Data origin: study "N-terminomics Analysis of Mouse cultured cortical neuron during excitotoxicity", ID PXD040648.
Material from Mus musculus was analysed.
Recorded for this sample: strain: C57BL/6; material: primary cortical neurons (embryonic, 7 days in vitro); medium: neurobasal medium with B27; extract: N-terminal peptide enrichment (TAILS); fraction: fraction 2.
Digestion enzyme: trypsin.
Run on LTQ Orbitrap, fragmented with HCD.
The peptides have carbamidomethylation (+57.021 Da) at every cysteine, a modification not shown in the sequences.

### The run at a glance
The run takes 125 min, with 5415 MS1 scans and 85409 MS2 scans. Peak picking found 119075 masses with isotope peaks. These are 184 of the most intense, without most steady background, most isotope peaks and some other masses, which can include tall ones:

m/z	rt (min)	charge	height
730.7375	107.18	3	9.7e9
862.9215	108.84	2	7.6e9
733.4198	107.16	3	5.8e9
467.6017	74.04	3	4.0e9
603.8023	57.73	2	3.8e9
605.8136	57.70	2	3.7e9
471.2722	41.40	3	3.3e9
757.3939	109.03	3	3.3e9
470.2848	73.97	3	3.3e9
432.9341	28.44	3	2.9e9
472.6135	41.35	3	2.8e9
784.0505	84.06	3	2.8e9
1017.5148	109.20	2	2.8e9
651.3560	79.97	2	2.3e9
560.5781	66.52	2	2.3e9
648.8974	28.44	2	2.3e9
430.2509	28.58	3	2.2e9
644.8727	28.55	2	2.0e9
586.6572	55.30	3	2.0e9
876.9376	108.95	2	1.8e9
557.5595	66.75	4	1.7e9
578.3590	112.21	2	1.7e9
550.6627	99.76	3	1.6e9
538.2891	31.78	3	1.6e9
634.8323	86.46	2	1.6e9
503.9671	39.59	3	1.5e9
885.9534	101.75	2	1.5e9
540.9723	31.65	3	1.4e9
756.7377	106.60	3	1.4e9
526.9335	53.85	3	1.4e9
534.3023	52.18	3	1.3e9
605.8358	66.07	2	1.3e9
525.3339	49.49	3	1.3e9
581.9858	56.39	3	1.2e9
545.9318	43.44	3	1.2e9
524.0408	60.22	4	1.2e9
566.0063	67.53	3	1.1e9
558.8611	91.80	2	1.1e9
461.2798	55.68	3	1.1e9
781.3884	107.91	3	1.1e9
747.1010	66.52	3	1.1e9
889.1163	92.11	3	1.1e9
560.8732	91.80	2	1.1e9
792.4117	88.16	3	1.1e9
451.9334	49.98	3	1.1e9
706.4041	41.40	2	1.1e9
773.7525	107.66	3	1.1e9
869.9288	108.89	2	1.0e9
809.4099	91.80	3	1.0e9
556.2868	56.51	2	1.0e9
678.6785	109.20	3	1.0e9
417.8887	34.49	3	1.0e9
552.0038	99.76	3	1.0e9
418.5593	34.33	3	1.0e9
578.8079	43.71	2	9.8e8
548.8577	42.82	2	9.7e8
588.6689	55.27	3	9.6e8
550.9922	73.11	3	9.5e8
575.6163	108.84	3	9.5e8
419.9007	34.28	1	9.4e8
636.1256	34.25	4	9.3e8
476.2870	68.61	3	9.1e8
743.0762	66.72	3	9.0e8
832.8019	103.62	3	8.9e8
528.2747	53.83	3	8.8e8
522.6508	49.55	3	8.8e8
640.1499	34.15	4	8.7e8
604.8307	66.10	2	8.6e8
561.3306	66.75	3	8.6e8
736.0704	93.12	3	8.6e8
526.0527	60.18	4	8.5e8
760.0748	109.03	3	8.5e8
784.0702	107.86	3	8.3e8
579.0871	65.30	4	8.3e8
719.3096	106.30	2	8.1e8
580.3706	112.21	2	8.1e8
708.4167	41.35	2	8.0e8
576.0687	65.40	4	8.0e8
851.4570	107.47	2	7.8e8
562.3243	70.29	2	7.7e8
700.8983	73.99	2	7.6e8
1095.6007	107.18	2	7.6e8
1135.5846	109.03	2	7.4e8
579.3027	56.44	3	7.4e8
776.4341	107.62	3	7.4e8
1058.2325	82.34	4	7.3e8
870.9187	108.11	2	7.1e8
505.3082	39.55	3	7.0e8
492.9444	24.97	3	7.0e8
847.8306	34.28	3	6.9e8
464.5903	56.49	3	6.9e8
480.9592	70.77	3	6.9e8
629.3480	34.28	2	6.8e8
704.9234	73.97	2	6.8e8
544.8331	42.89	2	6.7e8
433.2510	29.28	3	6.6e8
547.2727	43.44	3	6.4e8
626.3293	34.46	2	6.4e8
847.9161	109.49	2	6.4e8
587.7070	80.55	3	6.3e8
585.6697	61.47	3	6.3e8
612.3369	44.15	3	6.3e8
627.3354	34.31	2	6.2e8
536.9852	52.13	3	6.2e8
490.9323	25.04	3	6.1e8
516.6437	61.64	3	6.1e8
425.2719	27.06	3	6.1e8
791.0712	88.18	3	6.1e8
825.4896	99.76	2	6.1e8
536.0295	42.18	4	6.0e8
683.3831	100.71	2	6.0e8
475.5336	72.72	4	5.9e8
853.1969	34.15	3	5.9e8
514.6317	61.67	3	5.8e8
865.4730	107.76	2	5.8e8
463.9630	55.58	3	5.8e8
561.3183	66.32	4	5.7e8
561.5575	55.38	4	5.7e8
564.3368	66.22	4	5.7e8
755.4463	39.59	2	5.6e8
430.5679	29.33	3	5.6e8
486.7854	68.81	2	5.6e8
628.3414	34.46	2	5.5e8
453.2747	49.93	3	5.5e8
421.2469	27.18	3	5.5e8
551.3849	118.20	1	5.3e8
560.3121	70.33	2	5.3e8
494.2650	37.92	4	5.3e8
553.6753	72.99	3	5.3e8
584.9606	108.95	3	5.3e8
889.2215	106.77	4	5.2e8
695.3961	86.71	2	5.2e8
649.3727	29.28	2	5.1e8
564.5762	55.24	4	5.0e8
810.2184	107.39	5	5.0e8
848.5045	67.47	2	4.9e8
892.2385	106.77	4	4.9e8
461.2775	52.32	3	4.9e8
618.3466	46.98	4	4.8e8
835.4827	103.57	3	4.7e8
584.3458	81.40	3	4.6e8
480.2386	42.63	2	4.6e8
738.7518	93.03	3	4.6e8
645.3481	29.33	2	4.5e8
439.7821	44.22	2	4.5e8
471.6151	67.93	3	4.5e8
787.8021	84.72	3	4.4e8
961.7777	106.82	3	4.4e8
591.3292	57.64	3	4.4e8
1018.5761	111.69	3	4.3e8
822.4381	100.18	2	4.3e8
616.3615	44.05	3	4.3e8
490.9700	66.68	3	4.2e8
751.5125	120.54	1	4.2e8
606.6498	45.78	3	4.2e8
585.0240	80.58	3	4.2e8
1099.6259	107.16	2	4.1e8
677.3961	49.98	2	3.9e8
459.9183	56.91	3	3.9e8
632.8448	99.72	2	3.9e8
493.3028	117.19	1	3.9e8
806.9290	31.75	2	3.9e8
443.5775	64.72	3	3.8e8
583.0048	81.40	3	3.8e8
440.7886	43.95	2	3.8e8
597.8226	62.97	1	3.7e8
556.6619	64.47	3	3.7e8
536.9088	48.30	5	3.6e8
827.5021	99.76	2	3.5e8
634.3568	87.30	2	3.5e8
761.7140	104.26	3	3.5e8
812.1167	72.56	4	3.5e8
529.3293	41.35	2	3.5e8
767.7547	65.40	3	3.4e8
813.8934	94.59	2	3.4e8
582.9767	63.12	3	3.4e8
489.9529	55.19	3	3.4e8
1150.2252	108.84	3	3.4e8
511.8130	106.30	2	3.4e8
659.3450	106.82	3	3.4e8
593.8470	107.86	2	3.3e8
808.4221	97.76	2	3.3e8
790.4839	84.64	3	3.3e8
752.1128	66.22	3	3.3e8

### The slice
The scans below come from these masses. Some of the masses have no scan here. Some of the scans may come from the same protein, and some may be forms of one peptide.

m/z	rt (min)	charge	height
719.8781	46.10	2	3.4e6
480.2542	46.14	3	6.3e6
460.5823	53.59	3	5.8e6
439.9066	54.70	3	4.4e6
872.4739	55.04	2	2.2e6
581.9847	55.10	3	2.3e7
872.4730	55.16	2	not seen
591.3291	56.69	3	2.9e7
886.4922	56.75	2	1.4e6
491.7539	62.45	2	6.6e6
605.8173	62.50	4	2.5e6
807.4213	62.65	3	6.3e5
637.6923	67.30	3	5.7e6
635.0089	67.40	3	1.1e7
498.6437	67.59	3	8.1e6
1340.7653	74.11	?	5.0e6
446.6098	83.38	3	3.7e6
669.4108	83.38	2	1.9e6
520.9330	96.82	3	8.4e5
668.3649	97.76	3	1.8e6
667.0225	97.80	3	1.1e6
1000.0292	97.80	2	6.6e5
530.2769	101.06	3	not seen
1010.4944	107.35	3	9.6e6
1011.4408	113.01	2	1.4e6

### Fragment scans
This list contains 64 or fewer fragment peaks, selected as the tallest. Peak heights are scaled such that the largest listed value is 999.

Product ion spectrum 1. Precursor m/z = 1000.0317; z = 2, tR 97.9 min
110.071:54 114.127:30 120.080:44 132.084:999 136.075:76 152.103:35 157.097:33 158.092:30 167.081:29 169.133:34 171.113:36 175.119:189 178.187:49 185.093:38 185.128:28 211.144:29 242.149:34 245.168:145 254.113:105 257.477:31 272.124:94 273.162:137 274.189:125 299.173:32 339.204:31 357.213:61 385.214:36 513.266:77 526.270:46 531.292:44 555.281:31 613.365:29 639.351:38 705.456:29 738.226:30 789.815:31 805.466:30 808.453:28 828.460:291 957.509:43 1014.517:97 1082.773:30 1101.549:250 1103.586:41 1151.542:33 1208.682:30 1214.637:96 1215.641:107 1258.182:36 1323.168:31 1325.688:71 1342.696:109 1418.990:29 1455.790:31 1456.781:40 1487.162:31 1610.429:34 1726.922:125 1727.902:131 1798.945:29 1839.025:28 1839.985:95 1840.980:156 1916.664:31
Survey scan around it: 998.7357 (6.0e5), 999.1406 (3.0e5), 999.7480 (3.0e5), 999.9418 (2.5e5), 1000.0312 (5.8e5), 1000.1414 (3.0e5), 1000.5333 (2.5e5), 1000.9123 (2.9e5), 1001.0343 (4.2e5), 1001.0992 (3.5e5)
Top candidate: (me2)-MLPSSIQISGEPLSGAEVR, 90%
Protein: Leucine-rich repeat-containing protein 73 (Lrrc73, B2RWC4)
Peak identities:
m/z 132.084: a1
m/z 157.097: int(PS-CO)
m/z 158.092: y1-NH3
m/z 167.081: int(PS-H2O)
m/z 175.119: y1
m/z 185.093: int(PS)
m/z 211.144: int(LP)
m/z 242.149: int(IQ)
m/z 245.168: a2
m/z 254.113: int(PSS-H2O)
m/z 272.124: int(PSS)
m/z 273.162: b2
m/z 274.189: y2
m/z 385.214: y3-H2O
m/z 513.266: int(PSSIQ)
m/z 526.270: b5-H2O
m/z 531.292: y5
m/z 555.281: int(PLSGAE)
m/z 639.351: b6-H2O
m/z 828.460: y8
m/z 957.509: y9
m/z 1014.517: y10
m/z 1101.549: y11
m/z 1214.637: y12
m/z 1215.641: y12 iso1
m/z 1325.688: y13-NH3
m/z 1342.696: y13
m/z 1455.790: y14
m/z 1456.781: y14 iso1
m/z 1726.922: y17
m/z 1839.985: y18
m/z 1840.980: y18 iso1

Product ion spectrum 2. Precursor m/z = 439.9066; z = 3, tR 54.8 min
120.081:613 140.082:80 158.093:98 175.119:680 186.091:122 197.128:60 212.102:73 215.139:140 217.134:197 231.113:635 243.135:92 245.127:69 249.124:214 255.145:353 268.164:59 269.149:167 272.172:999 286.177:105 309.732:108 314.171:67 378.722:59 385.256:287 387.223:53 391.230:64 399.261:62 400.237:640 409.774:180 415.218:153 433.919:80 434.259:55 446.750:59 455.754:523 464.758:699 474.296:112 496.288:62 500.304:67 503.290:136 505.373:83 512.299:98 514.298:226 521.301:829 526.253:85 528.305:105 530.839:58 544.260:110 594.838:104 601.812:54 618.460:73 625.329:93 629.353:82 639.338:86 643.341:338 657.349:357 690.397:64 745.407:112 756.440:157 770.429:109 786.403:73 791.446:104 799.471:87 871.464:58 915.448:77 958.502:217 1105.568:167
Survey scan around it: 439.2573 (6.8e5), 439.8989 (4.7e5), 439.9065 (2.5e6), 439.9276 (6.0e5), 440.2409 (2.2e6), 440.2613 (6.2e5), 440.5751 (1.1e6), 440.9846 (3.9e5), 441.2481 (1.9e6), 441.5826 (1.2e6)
Top candidate: EFLEK(me)E(me)ELPR, 90%
Protein: Sorting nexin-1 (Snx1, Q9WV80)
Peak identities:
m/z 120.081: immonium F
m/z 158.093: y1-NH3
m/z 175.119: y1
m/z 215.139: int(LE-CO)
m/z 243.135: int(LE)
m/z 249.124: a2
m/z 255.145: y2-NH3
m/z 268.164: int(K(me)E(me)-H2O)
m/z 272.172: y2
m/z 286.177: int(K(me)E(me))
m/z 385.256: y3
m/z 391.230: y6-H2O^2
m/z 400.237: y6^2
m/z 415.218: int(EK(me)E(me))
m/z 455.754: y7-H2O^2
m/z 464.758: y7^2
m/z 496.288: y4-H2O
m/z 512.299: y8-H2O^2
m/z 514.298: y4
m/z 521.301: y8^2
m/z 528.305: int(LEK(me)E(me))
m/z 544.260: int(EK(me)E(me)E)
m/z 594.838: y9^2
m/z 643.341: b5-H2O
m/z 786.403: b6-H2O
m/z 799.471: y6
m/z 915.448: b7-H2O

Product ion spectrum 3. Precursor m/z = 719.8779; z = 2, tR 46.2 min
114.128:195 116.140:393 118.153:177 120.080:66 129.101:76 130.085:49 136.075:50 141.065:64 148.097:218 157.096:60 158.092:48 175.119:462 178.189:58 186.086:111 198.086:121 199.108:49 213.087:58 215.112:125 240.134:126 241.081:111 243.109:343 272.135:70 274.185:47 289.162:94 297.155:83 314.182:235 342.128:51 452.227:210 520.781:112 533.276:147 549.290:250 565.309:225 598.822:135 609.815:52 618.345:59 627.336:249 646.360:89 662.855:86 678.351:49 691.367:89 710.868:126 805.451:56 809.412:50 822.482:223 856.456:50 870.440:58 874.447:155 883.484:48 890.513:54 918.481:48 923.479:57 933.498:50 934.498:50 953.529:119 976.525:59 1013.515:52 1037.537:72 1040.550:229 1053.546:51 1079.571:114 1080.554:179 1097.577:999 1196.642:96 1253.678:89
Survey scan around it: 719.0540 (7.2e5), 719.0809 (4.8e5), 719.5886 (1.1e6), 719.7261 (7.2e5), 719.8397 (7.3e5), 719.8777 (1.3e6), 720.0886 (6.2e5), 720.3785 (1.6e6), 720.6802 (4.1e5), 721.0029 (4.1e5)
Top candidate: GGAGVGSMTK(me2)IYGGR, 90%
Protein: Small ribosomal subunit protein eS19 (Rps19, Q9CZX8)
Peak identities:
m/z 129.101: int(GV-CO)
m/z 136.075: immonium Y
m/z 157.096: int(GV)
m/z 158.092: a3
m/z 175.119: y1
m/z 186.086: b3
m/z 215.112: y2-NH3
m/z 243.109: b4
m/z 272.135: y3-NH3
m/z 289.162: y3
m/z 452.227: y4
m/z 520.781: y9^2
m/z 549.290: y10^2
m/z 565.309: y5
m/z 598.822: y11^2
m/z 627.336: y12^2
m/z 662.855: y13^2
m/z 691.367: y14^2
m/z 710.868: precursor-H2O^2
m/z 805.451: y7-NH3
m/z 822.482: y7
m/z 874.447: b10
m/z 953.529: y8
m/z 1040.550: y9
m/z 1079.571: y10-H2O
m/z 1080.554: y10-NH3
m/z 1097.577: y10
m/z 1196.642: y11
m/z 1253.678: y12

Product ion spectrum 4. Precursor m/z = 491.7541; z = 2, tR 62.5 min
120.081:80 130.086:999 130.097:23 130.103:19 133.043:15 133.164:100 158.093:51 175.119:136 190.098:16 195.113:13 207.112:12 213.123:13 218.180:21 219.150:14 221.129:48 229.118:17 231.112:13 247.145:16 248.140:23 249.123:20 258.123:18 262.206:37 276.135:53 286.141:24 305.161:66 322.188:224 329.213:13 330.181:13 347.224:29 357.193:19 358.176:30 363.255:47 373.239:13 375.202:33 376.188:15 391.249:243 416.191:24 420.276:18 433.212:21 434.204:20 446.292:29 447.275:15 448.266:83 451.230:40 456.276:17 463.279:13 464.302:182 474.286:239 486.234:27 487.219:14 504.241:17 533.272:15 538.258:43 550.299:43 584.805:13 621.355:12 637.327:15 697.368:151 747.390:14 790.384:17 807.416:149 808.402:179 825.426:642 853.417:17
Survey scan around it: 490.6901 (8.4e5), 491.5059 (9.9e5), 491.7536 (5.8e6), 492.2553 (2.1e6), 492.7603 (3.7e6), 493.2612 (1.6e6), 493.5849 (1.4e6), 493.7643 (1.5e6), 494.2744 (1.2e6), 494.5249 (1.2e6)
Top candidate: (me2)-EQFVEFR, 90%
Protein: Calumenin (Calu, O35887)
Peak identities:
m/z 120.081: immonium F
m/z 130.086: a1
m/z 158.093: y1-NH3
m/z 175.119: y1
m/z 219.150: int(FV-CO)
m/z 229.118: int(VE)
m/z 247.145: int(FV)
m/z 248.140: int(QF-CO)
m/z 276.135: int(QF)
m/z 286.141: b2
m/z 305.161: y2-NH3
m/z 322.188: y2
m/z 358.176: int(FVE-H2O)
m/z 375.202: int(QFV)
m/z 376.188: int(FVE)
m/z 433.212: b3
m/z 434.204: y3-NH3
m/z 451.230: y3
m/z 533.272: y4-NH3
m/z 550.299: y4
m/z 697.368: y5
m/z 790.384: b6-H2O
m/z 807.416: y6-H2O
m/z 825.426: y6

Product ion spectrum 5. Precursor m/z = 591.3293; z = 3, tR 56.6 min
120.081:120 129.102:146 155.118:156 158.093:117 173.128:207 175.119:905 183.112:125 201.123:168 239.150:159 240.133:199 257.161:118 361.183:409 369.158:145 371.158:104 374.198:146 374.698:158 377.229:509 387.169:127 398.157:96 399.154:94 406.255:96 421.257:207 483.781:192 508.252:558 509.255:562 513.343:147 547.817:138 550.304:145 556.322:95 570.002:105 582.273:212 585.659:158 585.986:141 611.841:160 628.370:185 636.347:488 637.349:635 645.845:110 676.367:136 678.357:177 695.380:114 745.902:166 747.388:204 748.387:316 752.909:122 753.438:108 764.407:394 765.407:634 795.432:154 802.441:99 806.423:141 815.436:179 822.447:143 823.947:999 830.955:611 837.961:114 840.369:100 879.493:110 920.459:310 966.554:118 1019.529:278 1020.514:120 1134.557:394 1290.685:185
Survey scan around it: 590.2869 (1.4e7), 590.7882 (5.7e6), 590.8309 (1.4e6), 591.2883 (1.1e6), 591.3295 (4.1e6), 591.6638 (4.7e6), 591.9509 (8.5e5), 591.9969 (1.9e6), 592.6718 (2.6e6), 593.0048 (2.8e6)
Top candidate: (me2)-PGVTVK(me2)DVNQQEFVR, 90%
Protein: Small ribosomal subunit protein eS19 (Rps19, Q9CZX8)
Peak identities:
m/z 120.081: immonium F
m/z 155.118: a2
m/z 158.093: y1-NH3
m/z 173.128: int(VT-CO)
m/z 175.119: y1
m/z 183.112: b2
m/z 201.123: int(VT)
m/z 257.161: y2-NH3
m/z 377.229: b7^2
m/z 421.257: y3
m/z 483.781: b9^2
m/z 547.817: b10^2
m/z 550.304: y4
m/z 585.659: precursor-NH3^3
m/z 611.841: b11^2
m/z 645.845: y10^2
m/z 676.367: b12^2
m/z 678.357: y5
m/z 695.380: y11^2
m/z 745.902: y12^2
m/z 753.438: b7
m/z 795.432: y13^2
m/z 806.423: y6
m/z 815.436: y14-NH3^2
m/z 823.947: y14^2
m/z 920.459: y7
m/z 966.554: b9
m/z 1019.529: y8
m/z 1134.557: y9
m/z 1290.685: y10

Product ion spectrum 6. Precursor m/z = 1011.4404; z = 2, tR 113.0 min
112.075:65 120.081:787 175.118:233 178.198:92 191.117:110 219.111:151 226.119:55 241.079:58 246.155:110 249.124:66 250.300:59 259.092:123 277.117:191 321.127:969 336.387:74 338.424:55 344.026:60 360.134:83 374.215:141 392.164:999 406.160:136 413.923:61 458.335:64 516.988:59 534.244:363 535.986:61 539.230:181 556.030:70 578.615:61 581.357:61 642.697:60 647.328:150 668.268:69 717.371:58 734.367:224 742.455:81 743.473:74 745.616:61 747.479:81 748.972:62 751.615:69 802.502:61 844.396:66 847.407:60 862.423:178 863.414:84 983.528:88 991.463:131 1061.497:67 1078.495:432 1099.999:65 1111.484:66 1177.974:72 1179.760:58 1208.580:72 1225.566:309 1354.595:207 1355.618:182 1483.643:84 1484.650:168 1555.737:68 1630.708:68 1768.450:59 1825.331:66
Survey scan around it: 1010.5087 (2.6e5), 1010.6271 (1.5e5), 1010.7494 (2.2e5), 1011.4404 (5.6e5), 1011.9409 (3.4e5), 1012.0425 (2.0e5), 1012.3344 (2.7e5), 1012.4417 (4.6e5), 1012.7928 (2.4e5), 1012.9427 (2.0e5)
Top candidate: (ac)-MFAFEEFSEQSICQAR, 99%
Protein: Ena/VASP-like protein (Evl, F8WJB9)
Peak identities:
m/z 120.081: immonium F
m/z 175.118: y1
m/z 191.117: int(FA-CO)
m/z 219.111: int(FA)
m/z 246.155: y2
m/z 249.124: int(FE-CO)
m/z 259.092: int(EE)
m/z 277.117: int(FE)
m/z 321.127: b2
m/z 360.134: int(CQA)
m/z 374.215: y3
m/z 392.164: b3
m/z 406.160: int(FEE)
m/z 534.244: y4
m/z 539.230: b4
m/z 647.328: y5
m/z 668.268: b5
m/z 734.367: y6
m/z 844.396: y7-H2O
m/z 862.423: y7
m/z 991.463: y8
m/z 1078.495: y9
m/z 1225.566: y10
m/z 1354.595: y11
m/z 1483.643: y12
m/z 1630.708: y13

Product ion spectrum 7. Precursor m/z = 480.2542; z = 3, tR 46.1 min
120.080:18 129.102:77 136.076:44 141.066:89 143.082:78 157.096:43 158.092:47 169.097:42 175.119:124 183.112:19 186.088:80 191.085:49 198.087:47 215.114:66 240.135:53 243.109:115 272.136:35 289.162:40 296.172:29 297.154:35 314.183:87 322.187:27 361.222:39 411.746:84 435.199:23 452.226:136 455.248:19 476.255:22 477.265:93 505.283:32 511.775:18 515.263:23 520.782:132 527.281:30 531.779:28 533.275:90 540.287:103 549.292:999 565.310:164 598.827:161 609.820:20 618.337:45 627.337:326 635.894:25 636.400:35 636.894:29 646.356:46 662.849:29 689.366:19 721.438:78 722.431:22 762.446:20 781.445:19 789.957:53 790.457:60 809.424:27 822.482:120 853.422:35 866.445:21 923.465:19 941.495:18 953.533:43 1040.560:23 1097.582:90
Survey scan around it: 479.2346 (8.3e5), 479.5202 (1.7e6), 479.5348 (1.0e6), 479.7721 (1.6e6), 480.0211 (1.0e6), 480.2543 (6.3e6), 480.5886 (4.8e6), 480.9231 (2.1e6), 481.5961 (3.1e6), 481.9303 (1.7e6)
The same neutral mass as scan 3, in a different charge state and at about the same time. Recurring here: scan 3's y7, y8, y9, y9^2, y10, y10^2, y11^2 and y12^2.
Top candidate: GGAGVGSMTK(me2)IYGGR, 90%
Protein: Small ribosomal subunit protein eS19 (Rps19, Q9CZX8)
Peak identities:
m/z 129.102: int(GV-CO)
m/z 136.076: immonium Y
m/z 157.096: int(GV)
m/z 158.092: a3
m/z 175.119: y1
m/z 186.088: b3
m/z 215.114: y2-NH3
m/z 243.109: b4
m/z 272.136: y3-NH3
m/z 289.162: y3
m/z 361.222: y6^2
m/z 411.746: y7^2
m/z 435.199: y4-NH3
m/z 452.226: y4
m/z 476.255: int(SMTK(me2))
m/z 477.265: y8^2
m/z 511.775: y9-H2O^2
m/z 520.782: y9^2
m/z 540.287: y10-H2O^2
m/z 549.292: y10^2
m/z 565.310: y5
m/z 598.827: y11^2
m/z 618.337: y12-H2O^2
m/z 627.337: y12^2
m/z 721.438: y6
m/z 822.482: y7
m/z 953.533: y8
m/z 1040.560: y9
m/z 1097.582: y10

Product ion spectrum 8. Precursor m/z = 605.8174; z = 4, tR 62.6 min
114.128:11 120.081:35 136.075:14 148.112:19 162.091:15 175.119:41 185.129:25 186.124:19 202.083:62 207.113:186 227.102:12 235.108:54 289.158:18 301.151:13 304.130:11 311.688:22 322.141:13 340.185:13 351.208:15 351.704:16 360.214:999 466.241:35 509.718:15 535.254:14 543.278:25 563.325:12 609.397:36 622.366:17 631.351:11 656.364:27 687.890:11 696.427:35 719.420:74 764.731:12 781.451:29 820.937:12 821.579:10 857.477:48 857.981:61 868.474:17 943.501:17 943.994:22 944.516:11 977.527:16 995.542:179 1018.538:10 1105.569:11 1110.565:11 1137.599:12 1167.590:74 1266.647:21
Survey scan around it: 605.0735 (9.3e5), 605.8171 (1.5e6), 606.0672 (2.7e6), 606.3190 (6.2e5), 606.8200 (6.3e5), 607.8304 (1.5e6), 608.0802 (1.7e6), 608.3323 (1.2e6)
Top candidate: SFSNVGDPEIIK(me2)SPSDPK(me2)QYR, 90%
Protein: Nardilysin (Nrdc, Q8BHG1)
Peak identities:
m/z 120.081: immonium F
m/z 136.075: immonium Y
m/z 175.119: y1
m/z 202.083: int(SN)
m/z 207.113: a2
m/z 227.102: int(PE)
m/z 235.108: b2
m/z 301.151: int(SNV)
m/z 304.130: b3-H2O
m/z 311.688: y4^2
m/z 322.141: b3
m/z 340.185: y8^3
m/z 351.704: y5-NH3^2
m/z 360.214: y5^2
m/z 466.241: y3
m/z 535.254: b5
m/z 609.397: int(PEIIK(me2))
m/z 622.366: y4
m/z 631.351: y10^2
m/z 687.890: y11^2
m/z 696.427: int(PEIIK(me2)S)
m/z 719.420: y5
m/z 857.477: y14^2
m/z 857.981: y14^2 iso1
m/z 943.501: y16^2
m/z 1018.538: y8
m/z 1105.569: y9

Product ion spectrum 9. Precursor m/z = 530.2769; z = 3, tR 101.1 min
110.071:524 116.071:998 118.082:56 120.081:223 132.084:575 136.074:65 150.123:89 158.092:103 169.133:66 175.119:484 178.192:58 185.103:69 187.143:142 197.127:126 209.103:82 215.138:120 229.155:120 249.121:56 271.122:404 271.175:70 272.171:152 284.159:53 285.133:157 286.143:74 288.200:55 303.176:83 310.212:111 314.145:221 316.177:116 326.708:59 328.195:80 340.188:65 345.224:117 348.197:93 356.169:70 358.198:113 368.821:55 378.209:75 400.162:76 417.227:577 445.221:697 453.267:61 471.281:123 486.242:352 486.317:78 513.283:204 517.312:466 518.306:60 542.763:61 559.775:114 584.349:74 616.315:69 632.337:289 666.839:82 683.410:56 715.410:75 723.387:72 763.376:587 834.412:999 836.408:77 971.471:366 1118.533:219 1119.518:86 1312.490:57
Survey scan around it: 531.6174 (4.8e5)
Top candidate: (me2)-DITLFHAMDTLQR, 90%
Protein: Metastasis-associated protein MTA2 (Mta2, Q9R190)
Peak identities:
m/z 110.071: immonium H
m/z 116.071: a1
m/z 120.081: immonium F
m/z 158.092: y1-NH3
m/z 175.119: y1
m/z 187.143: int(IT-CO)
m/z 197.127: int(IT-H2O)
m/z 209.103: int(HA)
m/z 215.138: int(IT)
m/z 229.155: a2
m/z 285.133: int(FH)
m/z 303.176: y2
m/z 340.188: b3-H2O
m/z 356.169: int(FHA)
m/z 358.198: b3
m/z 378.209: b6^2
m/z 453.267: b4-H2O
m/z 471.281: b4
m/z 486.242: y8^2
m/z 517.312: y4
m/z 559.775: y9^2
m/z 616.315: y10^2
m/z 632.337: y5
m/z 666.839: y11^2
m/z 723.387: y12^2
m/z 763.376: y6
m/z 834.412: y7
m/z 971.471: y8
m/z 1118.533: y9

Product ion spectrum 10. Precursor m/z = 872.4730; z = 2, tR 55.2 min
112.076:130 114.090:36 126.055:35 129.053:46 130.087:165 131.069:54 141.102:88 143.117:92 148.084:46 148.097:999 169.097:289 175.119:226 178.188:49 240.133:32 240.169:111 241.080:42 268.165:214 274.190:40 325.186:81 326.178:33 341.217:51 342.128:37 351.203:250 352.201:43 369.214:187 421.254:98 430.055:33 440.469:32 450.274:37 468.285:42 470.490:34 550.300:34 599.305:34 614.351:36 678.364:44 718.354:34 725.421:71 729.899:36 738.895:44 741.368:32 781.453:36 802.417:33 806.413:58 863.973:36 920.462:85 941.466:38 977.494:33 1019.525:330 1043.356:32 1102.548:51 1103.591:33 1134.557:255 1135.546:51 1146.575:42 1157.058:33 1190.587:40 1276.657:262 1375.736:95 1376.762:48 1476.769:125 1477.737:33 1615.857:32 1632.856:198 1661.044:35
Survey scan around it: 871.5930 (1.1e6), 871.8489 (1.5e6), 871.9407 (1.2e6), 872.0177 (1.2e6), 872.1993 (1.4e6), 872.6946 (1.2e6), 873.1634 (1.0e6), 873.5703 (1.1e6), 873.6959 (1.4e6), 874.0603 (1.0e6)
Top candidate: no confident match

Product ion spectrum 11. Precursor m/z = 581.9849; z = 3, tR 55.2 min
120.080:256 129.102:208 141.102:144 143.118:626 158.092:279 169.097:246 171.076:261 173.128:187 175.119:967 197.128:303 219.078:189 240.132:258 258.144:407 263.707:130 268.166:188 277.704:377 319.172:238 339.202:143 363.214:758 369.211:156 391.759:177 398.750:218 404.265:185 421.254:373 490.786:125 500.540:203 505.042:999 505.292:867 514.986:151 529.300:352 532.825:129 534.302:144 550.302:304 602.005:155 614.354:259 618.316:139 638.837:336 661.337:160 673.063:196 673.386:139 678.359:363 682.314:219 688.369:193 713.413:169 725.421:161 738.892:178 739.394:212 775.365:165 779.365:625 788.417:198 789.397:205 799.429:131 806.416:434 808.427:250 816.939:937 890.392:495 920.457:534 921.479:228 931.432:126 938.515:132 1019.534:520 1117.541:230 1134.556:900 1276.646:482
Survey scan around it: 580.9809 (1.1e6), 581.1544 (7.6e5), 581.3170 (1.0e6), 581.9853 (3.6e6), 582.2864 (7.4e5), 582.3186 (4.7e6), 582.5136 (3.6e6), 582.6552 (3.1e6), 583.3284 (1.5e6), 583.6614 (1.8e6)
Top candidate: none found

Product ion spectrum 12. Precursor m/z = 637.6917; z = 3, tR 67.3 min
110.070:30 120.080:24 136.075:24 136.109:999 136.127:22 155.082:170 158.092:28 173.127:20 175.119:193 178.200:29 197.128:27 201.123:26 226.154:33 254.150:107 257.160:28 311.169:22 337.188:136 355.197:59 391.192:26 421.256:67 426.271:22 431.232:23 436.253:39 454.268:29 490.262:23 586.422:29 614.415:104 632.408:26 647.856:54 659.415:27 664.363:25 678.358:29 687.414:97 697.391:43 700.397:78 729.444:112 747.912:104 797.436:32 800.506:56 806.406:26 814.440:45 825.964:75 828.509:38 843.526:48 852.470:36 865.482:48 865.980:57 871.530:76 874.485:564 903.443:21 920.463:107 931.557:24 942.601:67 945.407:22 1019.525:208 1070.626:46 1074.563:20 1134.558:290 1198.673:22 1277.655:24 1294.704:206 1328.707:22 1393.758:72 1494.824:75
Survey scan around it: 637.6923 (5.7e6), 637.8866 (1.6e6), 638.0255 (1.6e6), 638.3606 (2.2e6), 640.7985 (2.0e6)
Relative to scan 5, this peptide measures about 139.09 Da heavier. The peaks in common include that scan's y1, y3, y5, y6, y7, y8 and y9.
Top candidate: (me2+4)-MPGVTVK(me2+4)DVNQQEFVR, 90%
Protein: Small ribosomal subunit protein eS19 (Rps19, Q9CZX8)
Peak identities:
m/z 120.080: immonium F
m/z 136.109: a1
m/z 155.082: int(PG)
m/z 158.092: y1-NH3
m/z 173.127: int(VT-CO)
m/z 175.119: y1
m/z 201.123: int(VT)
m/z 254.150: int(PGV)
m/z 257.160: y2-NH3
m/z 355.197: int(PGVT)
m/z 421.256: y3
m/z 454.268: int(PGVTV)
m/z 614.415: int(PGVTVK(me2+4))
m/z 647.856: y10^2
m/z 678.358: y5
m/z 697.391: y11^2
m/z 747.912: y12^2
m/z 806.406: y6
m/z 825.964: y14^2
m/z 865.482: y15-H2O^2
m/z 865.980: y15-NH3^2
m/z 874.485: y15^2
m/z 903.443: y7-NH3
m/z 920.463: y7
m/z 1019.525: y8
m/z 1134.558: y9
m/z 1294.704: y10
m/z 1393.758: y11
m/z 1494.824: y12

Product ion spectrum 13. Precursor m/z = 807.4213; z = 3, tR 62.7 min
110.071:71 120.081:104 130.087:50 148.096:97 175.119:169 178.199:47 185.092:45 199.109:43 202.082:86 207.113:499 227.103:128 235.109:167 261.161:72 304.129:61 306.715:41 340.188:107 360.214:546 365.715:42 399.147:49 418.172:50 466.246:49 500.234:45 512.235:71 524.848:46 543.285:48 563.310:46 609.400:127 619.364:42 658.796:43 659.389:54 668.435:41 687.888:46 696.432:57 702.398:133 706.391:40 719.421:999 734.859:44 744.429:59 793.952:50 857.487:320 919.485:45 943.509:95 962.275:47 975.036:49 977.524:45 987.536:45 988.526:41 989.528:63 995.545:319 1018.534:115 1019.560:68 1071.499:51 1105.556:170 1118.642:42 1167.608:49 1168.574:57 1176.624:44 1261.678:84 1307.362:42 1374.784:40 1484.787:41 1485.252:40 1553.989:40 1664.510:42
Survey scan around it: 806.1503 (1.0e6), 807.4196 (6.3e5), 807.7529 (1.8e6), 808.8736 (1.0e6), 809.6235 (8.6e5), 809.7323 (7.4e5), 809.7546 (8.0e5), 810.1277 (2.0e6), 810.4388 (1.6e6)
Same neutral mass as scan 8, in a different charge state and at about the same time. Shared peaks include scan 8's y3, y5, y5^2, y8, y9, y11^2, y14^2 and y16^2.
Top candidate: SFSNVGDPEIIK(me2)SPSDPK(me2)QYR, 90%
Protein: Nardilysin (Nrdc, Q8BHG1)
Peak identities:
m/z 120.081: immonium F
m/z 175.119: y1
m/z 185.092: int(SP)
m/z 199.109: int(PE-CO)
m/z 202.082: int(SN)
m/z 207.113: a2
m/z 227.103: int(PE)
m/z 235.109: b2
m/z 304.129: b3-H2O
m/z 340.188: int(PEI)
m/z 360.214: y5^2
m/z 418.172: b4-H2O
m/z 466.246: y3
m/z 609.400: int(PEIIK(me2))
m/z 687.888: y11^2
m/z 696.432: int(PEIIK(me2)S)
m/z 702.398: y5-NH3
m/z 719.421: y5
m/z 744.429: y12^2
m/z 857.487: y14^2
m/z 943.509: y16^2
m/z 1018.534: y8
m/z 1105.556: y9
m/z 1261.678: y10
m/z 1374.784: y11

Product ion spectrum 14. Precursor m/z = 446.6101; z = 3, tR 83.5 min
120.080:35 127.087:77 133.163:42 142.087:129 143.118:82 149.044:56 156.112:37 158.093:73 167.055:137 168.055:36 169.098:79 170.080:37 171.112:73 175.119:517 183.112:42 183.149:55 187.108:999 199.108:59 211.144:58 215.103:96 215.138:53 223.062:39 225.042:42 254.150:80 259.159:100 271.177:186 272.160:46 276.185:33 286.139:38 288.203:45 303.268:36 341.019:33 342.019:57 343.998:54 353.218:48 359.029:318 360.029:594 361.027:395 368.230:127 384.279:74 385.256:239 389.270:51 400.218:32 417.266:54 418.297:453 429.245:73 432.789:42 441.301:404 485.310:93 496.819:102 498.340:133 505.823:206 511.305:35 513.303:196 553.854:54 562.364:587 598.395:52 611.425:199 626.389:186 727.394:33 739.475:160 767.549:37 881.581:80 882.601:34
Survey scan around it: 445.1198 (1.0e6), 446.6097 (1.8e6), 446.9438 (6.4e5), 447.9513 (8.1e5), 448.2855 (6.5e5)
Top candidate: DVLENK(me2)LLPLR, 90%
Protein: Dynamin-1 (Dnm1, P39053) (or a close relative)
Peak identities:
m/z 158.093: y1-NH3
m/z 175.119: y1
m/z 183.149: int(LP-CO)
m/z 187.108: a2
m/z 211.144: int(LP)
m/z 215.103: b2
m/z 271.177: y2-NH3
m/z 288.203: y2
m/z 368.230: y3-NH3
m/z 384.279: y6^2
m/z 385.256: y3
m/z 400.218: int(ENK(me2))
m/z 432.789: y7-NH3^2
m/z 441.301: y7^2
m/z 496.819: y8-H2O^2
m/z 498.340: y4
m/z 505.823: y8^2
m/z 513.303: int(LENK(me2))
m/z 553.854: y9-NH3^2
m/z 562.364: y9^2
m/z 611.425: y5
m/z 727.394: b6
m/z 767.549: y6

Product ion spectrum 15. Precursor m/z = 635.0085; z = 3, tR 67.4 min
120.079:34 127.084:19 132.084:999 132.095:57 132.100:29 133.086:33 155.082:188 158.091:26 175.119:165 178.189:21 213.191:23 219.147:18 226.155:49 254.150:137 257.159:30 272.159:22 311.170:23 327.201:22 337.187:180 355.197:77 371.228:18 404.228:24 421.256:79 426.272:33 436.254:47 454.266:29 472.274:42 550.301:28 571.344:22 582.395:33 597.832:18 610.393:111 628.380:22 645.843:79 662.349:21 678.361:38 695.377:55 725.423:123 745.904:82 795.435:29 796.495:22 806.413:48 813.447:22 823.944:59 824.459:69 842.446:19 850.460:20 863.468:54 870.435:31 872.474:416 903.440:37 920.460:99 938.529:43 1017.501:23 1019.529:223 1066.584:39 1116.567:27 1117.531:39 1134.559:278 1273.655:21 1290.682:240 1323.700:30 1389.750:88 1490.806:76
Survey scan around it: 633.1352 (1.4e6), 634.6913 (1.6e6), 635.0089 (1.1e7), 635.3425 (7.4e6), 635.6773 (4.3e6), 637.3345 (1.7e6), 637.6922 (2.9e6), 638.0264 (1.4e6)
Against scan 5, the neutral mass is about 131.04 Da heavier. The peaks in common include scan 5's y8, y9, y10, y10^2, y11^2, y12^2, y13^2 and y14^2.
Top candidate: (me2)-MPGVTVK(me2)DVNQQEFVR, 90%
Protein: Small ribosomal subunit protein eS19 (Rps19, Q9CZX8)
Peak identities:
m/z 120.079: immonium F
m/z 132.084: a1
m/z 133.086: a1 iso1
m/z 155.082: int(PG)
m/z 158.091: y1-NH3
m/z 175.119: y1
m/z 254.150: int(PGV)
m/z 257.159: y2-NH3
m/z 272.159: int(K(me2)D)
m/z 355.197: int(PGVT)
m/z 371.228: int(VK(me2)D)
m/z 404.228: y3-NH3
m/z 421.256: y3
m/z 454.266: int(PGVTV)
m/z 472.274: int(TVK(me2)D)
m/z 550.301: y4
m/z 610.393: int(PGVTVK(me2))
m/z 645.843: y10^2
m/z 678.361: y5
m/z 695.377: y11^2
m/z 745.904: y12^2
m/z 795.435: y13^2
m/z 806.413: y6
m/z 823.944: y14^2
m/z 863.468: y15-H2O^2
m/z 872.474: y15^2
m/z 903.440: y7-NH3
m/z 920.460: y7
m/z 1019.529: y8
m/z 1117.531: y9-NH3
m/z 1134.559: y9
m/z 1273.655: y10-NH3
m/z 1290.682: y10
m/z 1389.750: y11
m/z 1490.806: y12

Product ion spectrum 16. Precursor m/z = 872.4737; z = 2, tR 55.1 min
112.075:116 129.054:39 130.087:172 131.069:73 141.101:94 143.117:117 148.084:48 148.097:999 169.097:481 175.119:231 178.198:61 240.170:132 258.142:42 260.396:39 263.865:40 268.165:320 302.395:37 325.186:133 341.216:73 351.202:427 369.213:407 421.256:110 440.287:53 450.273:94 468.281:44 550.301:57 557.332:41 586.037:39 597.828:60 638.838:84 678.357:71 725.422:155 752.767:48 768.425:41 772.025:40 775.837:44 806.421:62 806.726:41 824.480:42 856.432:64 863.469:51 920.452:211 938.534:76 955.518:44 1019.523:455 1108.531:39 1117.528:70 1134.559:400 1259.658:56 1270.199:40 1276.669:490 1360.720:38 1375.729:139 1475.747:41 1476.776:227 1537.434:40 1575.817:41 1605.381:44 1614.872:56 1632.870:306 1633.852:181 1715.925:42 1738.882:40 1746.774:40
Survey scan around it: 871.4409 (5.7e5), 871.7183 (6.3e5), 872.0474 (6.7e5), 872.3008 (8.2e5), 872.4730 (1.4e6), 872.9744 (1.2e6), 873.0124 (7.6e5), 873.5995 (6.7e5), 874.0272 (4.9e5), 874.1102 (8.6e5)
Compared with scan 5, this peptide measures about 28.03 Da lighter. The peaks in common include scan 5's y1, y3, y4, y5, y6, y7, y8 and y9. Moved by the same mass, divided by the ion's charge: that scan's b7 to 725.422, b9 to 938.534, b11^2 to 597.828.
Top candidate: PGVTVK(me2)DVNQQEFVR, 80%
Protein: Small ribosomal subunit protein eS19 (Rps19, Q9CZX8), if the peptide is right
Peak identities:
m/z 175.119: y1
m/z 421.256: y3
m/z 550.301: y4
m/z 597.828: b11^2
m/z 678.357: y5
m/z 725.422: b7
m/z 806.421: y6
m/z 824.480: b8
m/z 863.469: precursor-H2O^2
m/z 920.452: y7
m/z 938.534: b9
m/z 1019.523: y8
m/z 1117.528: y9-NH3
m/z 1134.559: y9

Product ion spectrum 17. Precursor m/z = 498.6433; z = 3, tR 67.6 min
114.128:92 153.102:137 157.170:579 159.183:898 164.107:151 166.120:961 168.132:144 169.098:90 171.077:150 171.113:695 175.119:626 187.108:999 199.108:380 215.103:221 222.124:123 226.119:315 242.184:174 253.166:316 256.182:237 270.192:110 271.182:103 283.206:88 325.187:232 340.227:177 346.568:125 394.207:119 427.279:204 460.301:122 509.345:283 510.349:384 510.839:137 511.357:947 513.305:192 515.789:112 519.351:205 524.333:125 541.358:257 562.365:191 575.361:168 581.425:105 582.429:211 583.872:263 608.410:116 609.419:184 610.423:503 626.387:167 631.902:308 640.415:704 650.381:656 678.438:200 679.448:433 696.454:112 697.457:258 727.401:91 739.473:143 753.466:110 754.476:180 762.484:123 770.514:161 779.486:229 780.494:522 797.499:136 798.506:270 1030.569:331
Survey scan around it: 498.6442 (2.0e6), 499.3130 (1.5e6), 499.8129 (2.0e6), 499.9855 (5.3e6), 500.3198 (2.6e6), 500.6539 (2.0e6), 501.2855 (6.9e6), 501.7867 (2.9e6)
Against scan 14, this peptide measures about 156.10 Da heavier. The peaks in common include that scan's b2, b6 and y1. Moved by the same mass, divided by the ion's charge: scan 14's y3 to 541.358 (y4 here), y7^2 to 519.351 (y8^2 here), y8^2 to 583.872 (y9^2 here), y9^2 to 640.415 (y10^2 here).
Top candidate: DVLENK(me2)LLPLRR, 85%
Protein: Dynamin-1 (Dnm1, P39053) (or a close relative)
Peak identities:
m/z 175.119: y1
m/z 187.108: a2
m/z 215.103: b2
m/z 271.182: y4^2
m/z 427.279: y3-NH3
m/z 460.301: y11^3
m/z 510.839: y8-NH3^2
m/z 513.305: int(LENK(me2))
m/z 519.351: y8^2
m/z 524.333: y4-NH3
m/z 541.358: y4
m/z 575.361: y9-NH3^2
m/z 583.872: y9^2
m/z 631.902: y10-NH3^2
m/z 640.415: y10^2
m/z 727.401: b6

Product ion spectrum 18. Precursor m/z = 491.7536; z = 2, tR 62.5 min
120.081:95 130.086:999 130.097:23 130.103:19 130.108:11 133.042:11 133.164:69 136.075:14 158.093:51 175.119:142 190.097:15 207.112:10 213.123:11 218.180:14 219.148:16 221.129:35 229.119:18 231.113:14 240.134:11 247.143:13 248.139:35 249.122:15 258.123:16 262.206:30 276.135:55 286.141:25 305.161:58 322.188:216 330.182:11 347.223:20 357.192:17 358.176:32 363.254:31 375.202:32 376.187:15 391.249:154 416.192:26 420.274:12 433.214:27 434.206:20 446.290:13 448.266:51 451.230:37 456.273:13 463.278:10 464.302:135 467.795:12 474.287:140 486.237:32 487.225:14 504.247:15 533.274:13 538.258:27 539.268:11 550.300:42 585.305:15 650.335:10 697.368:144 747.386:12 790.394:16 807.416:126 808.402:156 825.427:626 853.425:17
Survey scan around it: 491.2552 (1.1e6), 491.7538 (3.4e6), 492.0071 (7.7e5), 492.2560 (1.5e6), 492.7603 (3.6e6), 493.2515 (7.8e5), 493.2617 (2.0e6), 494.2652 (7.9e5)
The same precursor as scan 4 and at about the same time. The peaks in common include that scan's b2, b3, y1, y2, y3, y4, y5 and y6.
Top candidate: (me2)-EQFVEFR, 90%
Protein: Calumenin (Calu, O35887)
Peak identities:
m/z 120.081: immonium F
m/z 130.086: a1
m/z 158.093: y1-NH3
m/z 175.119: y1
m/z 219.148: int(FV-CO)
m/z 229.119: int(VE)
m/z 247.143: int(FV)
m/z 248.139: int(QF-CO)
m/z 276.135: int(QF)
m/z 286.141: b2
m/z 305.161: y2-NH3
m/z 322.188: y2
m/z 358.176: int(FVE-H2O)
m/z 375.202: int(QFV)
m/z 376.187: int(FVE)
m/z 433.214: b3
m/z 434.206: y3-NH3
m/z 451.230: y3
m/z 504.247: int(QFVE)
m/z 533.274: y4-NH3
m/z 550.300: y4
m/z 697.368: y5
m/z 807.416: y6-H2O
m/z 825.427: y6

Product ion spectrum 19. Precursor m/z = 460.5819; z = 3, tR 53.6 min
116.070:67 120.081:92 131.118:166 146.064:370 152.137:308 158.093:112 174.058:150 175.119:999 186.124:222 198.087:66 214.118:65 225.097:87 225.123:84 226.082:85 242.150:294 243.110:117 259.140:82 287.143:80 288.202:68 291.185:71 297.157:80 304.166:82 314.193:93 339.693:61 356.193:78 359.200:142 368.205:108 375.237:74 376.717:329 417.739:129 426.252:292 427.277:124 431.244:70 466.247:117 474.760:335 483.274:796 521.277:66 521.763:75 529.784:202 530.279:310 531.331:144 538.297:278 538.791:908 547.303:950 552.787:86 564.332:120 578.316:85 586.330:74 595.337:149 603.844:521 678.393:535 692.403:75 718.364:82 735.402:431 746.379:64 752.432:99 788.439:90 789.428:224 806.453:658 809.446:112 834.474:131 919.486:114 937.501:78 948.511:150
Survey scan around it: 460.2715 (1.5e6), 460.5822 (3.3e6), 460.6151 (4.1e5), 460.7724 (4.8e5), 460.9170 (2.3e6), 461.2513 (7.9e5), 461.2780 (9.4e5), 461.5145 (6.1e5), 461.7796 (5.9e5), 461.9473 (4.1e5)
Top candidate: (ac)-MIQNVGNHLRR, 99%
Protein: Acyl-coenzyme A thioesterase 11 (Acot11, Q8VHQ9)
Peak identities:
m/z 146.064: a1
m/z 158.093: y1-NH3
m/z 174.058: b1
m/z 175.119: y1
m/z 186.124: int(NV-CO)
m/z 214.118: int(NV)
m/z 242.150: int(IQ)
m/z 243.110: int(QN)
m/z 287.143: b2
m/z 291.185: y4^2
m/z 314.193: y2-NH3
m/z 339.693: y5-NH3^2
m/z 356.193: int(IQN)
m/z 368.205: y6-NH3^2
m/z 376.717: y6^2
m/z 417.739: y7-NH3^2
m/z 426.252: y7^2
m/z 427.277: y3-NH3
m/z 474.760: y8-NH3^2
m/z 483.274: y8^2
m/z 538.791: y9-NH3^2
m/z 547.303: y9^2
m/z 564.332: y4-NH3
m/z 595.337: y10-NH3^2
m/z 603.844: y10^2
m/z 735.402: y6-NH3
m/z 752.432: y6
m/z 834.474: y7-NH3
m/z 948.511: y8-NH3

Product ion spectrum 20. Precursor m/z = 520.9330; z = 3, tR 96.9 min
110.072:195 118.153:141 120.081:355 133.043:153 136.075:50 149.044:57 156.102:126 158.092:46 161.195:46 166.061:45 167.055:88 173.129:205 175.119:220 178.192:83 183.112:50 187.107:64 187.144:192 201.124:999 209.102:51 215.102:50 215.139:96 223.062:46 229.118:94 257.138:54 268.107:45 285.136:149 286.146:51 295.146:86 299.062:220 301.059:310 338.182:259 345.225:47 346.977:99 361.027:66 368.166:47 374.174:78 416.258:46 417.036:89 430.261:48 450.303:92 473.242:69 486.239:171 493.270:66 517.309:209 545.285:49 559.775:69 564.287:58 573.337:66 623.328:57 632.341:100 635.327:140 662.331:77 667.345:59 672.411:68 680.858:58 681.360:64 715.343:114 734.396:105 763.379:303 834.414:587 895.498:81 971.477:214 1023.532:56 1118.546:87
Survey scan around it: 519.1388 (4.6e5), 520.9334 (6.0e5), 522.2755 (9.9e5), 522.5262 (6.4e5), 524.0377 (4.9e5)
Relative to scan 9, the neutral mass is about 28.03 Da lighter. The peaks in common include scan 9's y4, y5, y6, y7, y8, y8^2, y9 and y9^2.
Top candidate: DITLFHAMDTLQR, 99%
Protein: Metastasis-associated protein MTA2 (Mta2, Q9R190)
Peak identities:
m/z 110.072: immonium H
m/z 120.081: immonium F
m/z 158.092: y1-NH3
m/z 175.119: y1
m/z 187.144: int(IT-CO)
m/z 201.124: a2
m/z 209.102: int(HA)
m/z 215.139: int(IT)
m/z 229.118: b2
m/z 257.138: int(FH-CO)
m/z 285.136: int(FH)
m/z 286.146: y2-NH3
m/z 416.258: y3
m/z 486.239: y8^2
m/z 517.309: y4
m/z 559.775: y9^2
m/z 632.341: y5
m/z 763.379: y6
m/z 834.414: y7
m/z 971.477: y8
m/z 1118.546: y9

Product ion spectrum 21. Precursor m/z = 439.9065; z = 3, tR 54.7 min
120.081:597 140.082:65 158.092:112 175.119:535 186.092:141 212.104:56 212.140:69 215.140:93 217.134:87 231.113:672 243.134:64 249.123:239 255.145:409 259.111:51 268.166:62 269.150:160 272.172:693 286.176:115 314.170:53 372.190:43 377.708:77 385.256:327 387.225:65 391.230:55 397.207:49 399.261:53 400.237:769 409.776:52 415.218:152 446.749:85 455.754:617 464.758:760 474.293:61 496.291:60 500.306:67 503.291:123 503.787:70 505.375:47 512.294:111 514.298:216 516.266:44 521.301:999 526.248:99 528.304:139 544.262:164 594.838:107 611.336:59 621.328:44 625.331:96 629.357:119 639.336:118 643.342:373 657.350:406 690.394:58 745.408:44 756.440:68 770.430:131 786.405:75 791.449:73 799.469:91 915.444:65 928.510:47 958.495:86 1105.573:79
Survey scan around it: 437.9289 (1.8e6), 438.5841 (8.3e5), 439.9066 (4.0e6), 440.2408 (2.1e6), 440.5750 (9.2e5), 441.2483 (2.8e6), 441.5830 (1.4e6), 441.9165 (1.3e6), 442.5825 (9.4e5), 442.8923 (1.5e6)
The same precursor as scan 2 and at about the same time. A modification may sit on another residue here, which would move the fragments between the two sites. Shared peaks include scan 2's y2, y3, y4, y6, y6^2, y7^2, y8^2 and y9^2.
Top candidate: EFLEK(me2)EELPR, 90%
Protein: Sorting nexin-1 (Snx1, Q9WV80)
Peak identities:
m/z 120.081: immonium F
m/z 158.092: y1-NH3
m/z 175.119: y1
m/z 215.140: int(LE-CO)
m/z 243.134: int(LE)
m/z 249.123: a2
m/z 255.145: y2-NH3
m/z 268.166: int(EK(me2)-H2O)
m/z 272.172: y2
m/z 286.176: int(EK(me2))
m/z 372.190: b3-H2O
m/z 385.256: y3
m/z 391.230: y6-H2O^2
m/z 397.207: int(EK(me2)E-H2O)
m/z 399.261: int(LEK(me2))
m/z 400.237: y6^2
m/z 415.218: int(EK(me2)E)
m/z 455.754: y7-H2O^2
m/z 464.758: y7^2
m/z 496.291: y4-H2O
m/z 512.294: y8-H2O^2
m/z 514.298: y4
m/z 521.301: y8^2
m/z 528.304: int(LEK(me2)E)
m/z 544.262: int(EK(me2)EE)
m/z 594.838: y9^2
m/z 625.331: y5-H2O
m/z 643.342: y5
m/z 786.405: b6-H2O
m/z 799.469: y6
m/z 915.444: b7-H2O
m/z 928.510: y7

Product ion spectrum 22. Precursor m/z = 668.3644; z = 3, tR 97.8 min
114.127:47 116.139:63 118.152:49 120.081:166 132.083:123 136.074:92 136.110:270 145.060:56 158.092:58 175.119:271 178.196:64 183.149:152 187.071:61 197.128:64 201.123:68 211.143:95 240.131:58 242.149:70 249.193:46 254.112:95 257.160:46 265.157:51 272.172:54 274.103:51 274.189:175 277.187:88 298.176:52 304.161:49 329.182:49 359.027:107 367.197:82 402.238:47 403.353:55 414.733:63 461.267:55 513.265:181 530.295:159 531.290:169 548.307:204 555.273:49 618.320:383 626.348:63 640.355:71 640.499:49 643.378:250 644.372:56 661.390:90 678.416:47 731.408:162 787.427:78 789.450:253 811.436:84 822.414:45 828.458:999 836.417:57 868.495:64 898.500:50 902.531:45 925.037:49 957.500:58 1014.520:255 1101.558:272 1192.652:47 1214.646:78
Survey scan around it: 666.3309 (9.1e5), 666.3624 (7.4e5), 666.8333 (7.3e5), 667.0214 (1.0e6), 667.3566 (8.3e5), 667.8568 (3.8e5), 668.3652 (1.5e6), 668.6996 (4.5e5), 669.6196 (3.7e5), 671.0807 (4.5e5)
Against scan 1, the neutral mass is about 4.02 Da heavier. Shared peaks include scan 1's y1, y2, y5, y8, y9, y10, y11 and y12. Moved by the same mass: that scan's b2 to 277.187.
Top candidate: (me2+4)-MLPSSIQISGEPLSGAEVR, 90%
Protein: Leucine-rich repeat-containing protein 73 (Lrrc73, B2RWC4)
Peak identities:
m/z 136.110: a1
m/z 145.060: int(SG)
m/z 158.092: y1-NH3
m/z 175.119: y1
m/z 183.149: int(LP-CO)
m/z 187.071: int(GE)
m/z 201.123: int(SI)
m/z 211.143: int(LP)
m/z 242.149: int(IQ)
m/z 249.193: a2
m/z 257.160: y2-NH3
m/z 274.103: int(SGE)
m/z 274.189: y2
m/z 277.187: b2
m/z 298.176: int(LPS)
m/z 329.182: int(SIQ)
m/z 414.733: y8^2
m/z 461.267: b4
m/z 513.265: int(PSSIQ)
m/z 530.295: b5-H2O
m/z 531.290: y5
m/z 548.307: b5
m/z 618.320: y6
m/z 626.348: int(PSSIQI)
m/z 643.378: b6-H2O
m/z 661.390: b6
m/z 731.408: y7
m/z 789.450: b7
m/z 811.436: y8-NH3
m/z 828.458: y8
m/z 902.531: b8
m/z 957.500: y9
m/z 1014.520: y10
m/z 1101.558: y11
m/z 1214.646: y12

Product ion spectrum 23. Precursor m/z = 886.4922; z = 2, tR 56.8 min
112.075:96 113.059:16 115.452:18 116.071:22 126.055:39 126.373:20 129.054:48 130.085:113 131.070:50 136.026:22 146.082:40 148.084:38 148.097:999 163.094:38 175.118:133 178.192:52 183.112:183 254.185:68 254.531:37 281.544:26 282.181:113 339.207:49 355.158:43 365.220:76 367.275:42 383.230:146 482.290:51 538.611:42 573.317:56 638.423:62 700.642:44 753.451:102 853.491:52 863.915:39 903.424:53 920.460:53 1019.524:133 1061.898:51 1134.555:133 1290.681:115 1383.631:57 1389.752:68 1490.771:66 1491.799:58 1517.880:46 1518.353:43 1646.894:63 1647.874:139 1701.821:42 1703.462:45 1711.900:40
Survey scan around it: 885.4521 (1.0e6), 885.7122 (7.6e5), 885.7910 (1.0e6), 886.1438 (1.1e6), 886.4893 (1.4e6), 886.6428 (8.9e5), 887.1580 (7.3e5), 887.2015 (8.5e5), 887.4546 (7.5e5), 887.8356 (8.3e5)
The same neutral mass as scan 5, in a different charge state and at about the same time. The peaks in common include that scan's b2, b7, y1, y7, y8, y9 and y10.
Top candidate: (me2)-PGVTVK(me2)DVNQQEFVR, 90%
Protein: Small ribosomal subunit protein eS19 (Rps19, Q9CZX8)
Peak identities:
m/z 175.118: y1
m/z 183.112: b2
m/z 254.185: a3
m/z 282.181: b3
m/z 365.220: b4-H2O
m/z 383.230: b4
m/z 482.290: b5
m/z 638.423: b6
m/z 753.451: b7
m/z 903.424: y7-NH3
m/z 920.460: y7
m/z 1019.524: y8
m/z 1134.555: y9
m/z 1290.681: y10
m/z 1389.752: y11
m/z 1646.894: y14

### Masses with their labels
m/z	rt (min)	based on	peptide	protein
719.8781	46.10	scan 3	GGAGVGSMTK(me2)IYGGR	Rps19
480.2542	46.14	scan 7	GGAGVGSMTK(me2)IYGGR	Rps19
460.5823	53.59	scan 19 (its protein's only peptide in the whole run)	(ac)-MIQNVGNHLRR	Acot11 (rests on one peptide)
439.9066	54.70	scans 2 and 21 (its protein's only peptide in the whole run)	EFLEK(me2)EELPR	Snx1 (rests on one peptide)
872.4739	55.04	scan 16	PGVTVK(me2)DVNQQEFVR (uncertain)	Rps19, if the peptide is right
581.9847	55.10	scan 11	unassigned	-
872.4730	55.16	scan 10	unassigned	-
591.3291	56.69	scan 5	(me2)-PGVTVK(me2)DVNQQEFVR	Rps19
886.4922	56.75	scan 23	(me2)-PGVTVK(me2)DVNQQEFVR	Rps19
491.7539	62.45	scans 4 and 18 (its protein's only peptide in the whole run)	(me2)-EQFVEFR	Calu (rests on one peptide)
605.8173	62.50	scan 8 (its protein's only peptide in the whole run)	SFSNVGDPEIIK(me2)SPSDPK(me2)QYR	Nrdc (rests on one peptide)
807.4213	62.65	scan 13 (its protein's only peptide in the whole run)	SFSNVGDPEIIK(me2)SPSDPK(me2)QYR	Nrdc (rests on one peptide)
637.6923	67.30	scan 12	(me2+4)-MPGVTVK(me2+4)DVNQQEFVR	Rps19
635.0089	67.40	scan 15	(me2)-MPGVTVK(me2)DVNQQEFVR	Rps19
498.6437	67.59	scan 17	DVLENK(me2)LLPLRR	Dnm1 (or a close relative)
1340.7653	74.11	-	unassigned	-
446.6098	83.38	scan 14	DVLENK(me2)LLPLR	Dnm1 (or a close relative)
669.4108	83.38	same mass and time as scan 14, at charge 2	DVLENK(me2)LLPLR	Dnm1 (or a close relative)
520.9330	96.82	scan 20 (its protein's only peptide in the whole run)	DITLFHAMDTLQR	Mta2 (rests on one peptide)
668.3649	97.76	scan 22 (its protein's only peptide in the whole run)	(me2+4)-MLPSSIQISGEPLSGAEVR	Lrrc73 (rests on one peptide)
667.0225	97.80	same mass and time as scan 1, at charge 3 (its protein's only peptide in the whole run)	(me2)-MLPSSIQISGEPLSGAEVR	Lrrc73 (rests on one peptide)
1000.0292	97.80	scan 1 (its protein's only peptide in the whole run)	(me2)-MLPSSIQISGEPLSGAEVR	Lrrc73 (rests on one peptide)
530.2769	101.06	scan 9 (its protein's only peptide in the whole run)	(me2)-DITLFHAMDTLQR	Mta2 (rests on one peptide)
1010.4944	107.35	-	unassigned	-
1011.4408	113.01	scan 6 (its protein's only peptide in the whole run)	(ac)-MFAFEEFSEQSICQAR	Evl (rests on one peptide)

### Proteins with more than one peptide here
- Scans 3, 5, 7, 12, 15 and 23: 3 peptides of Small ribosomal subunit protein eS19 (Rps19, Q9CZX8). These scans cover residues 1-16 and 68-82 of its 145 residues. Scan 16 may belong here too.
- Scans 14 and 17: 2 peptides of Dynamin-1 (Dnm1, P39053). These scans cover residues 218-229 of its 867 residues. Each could also come from a close relative.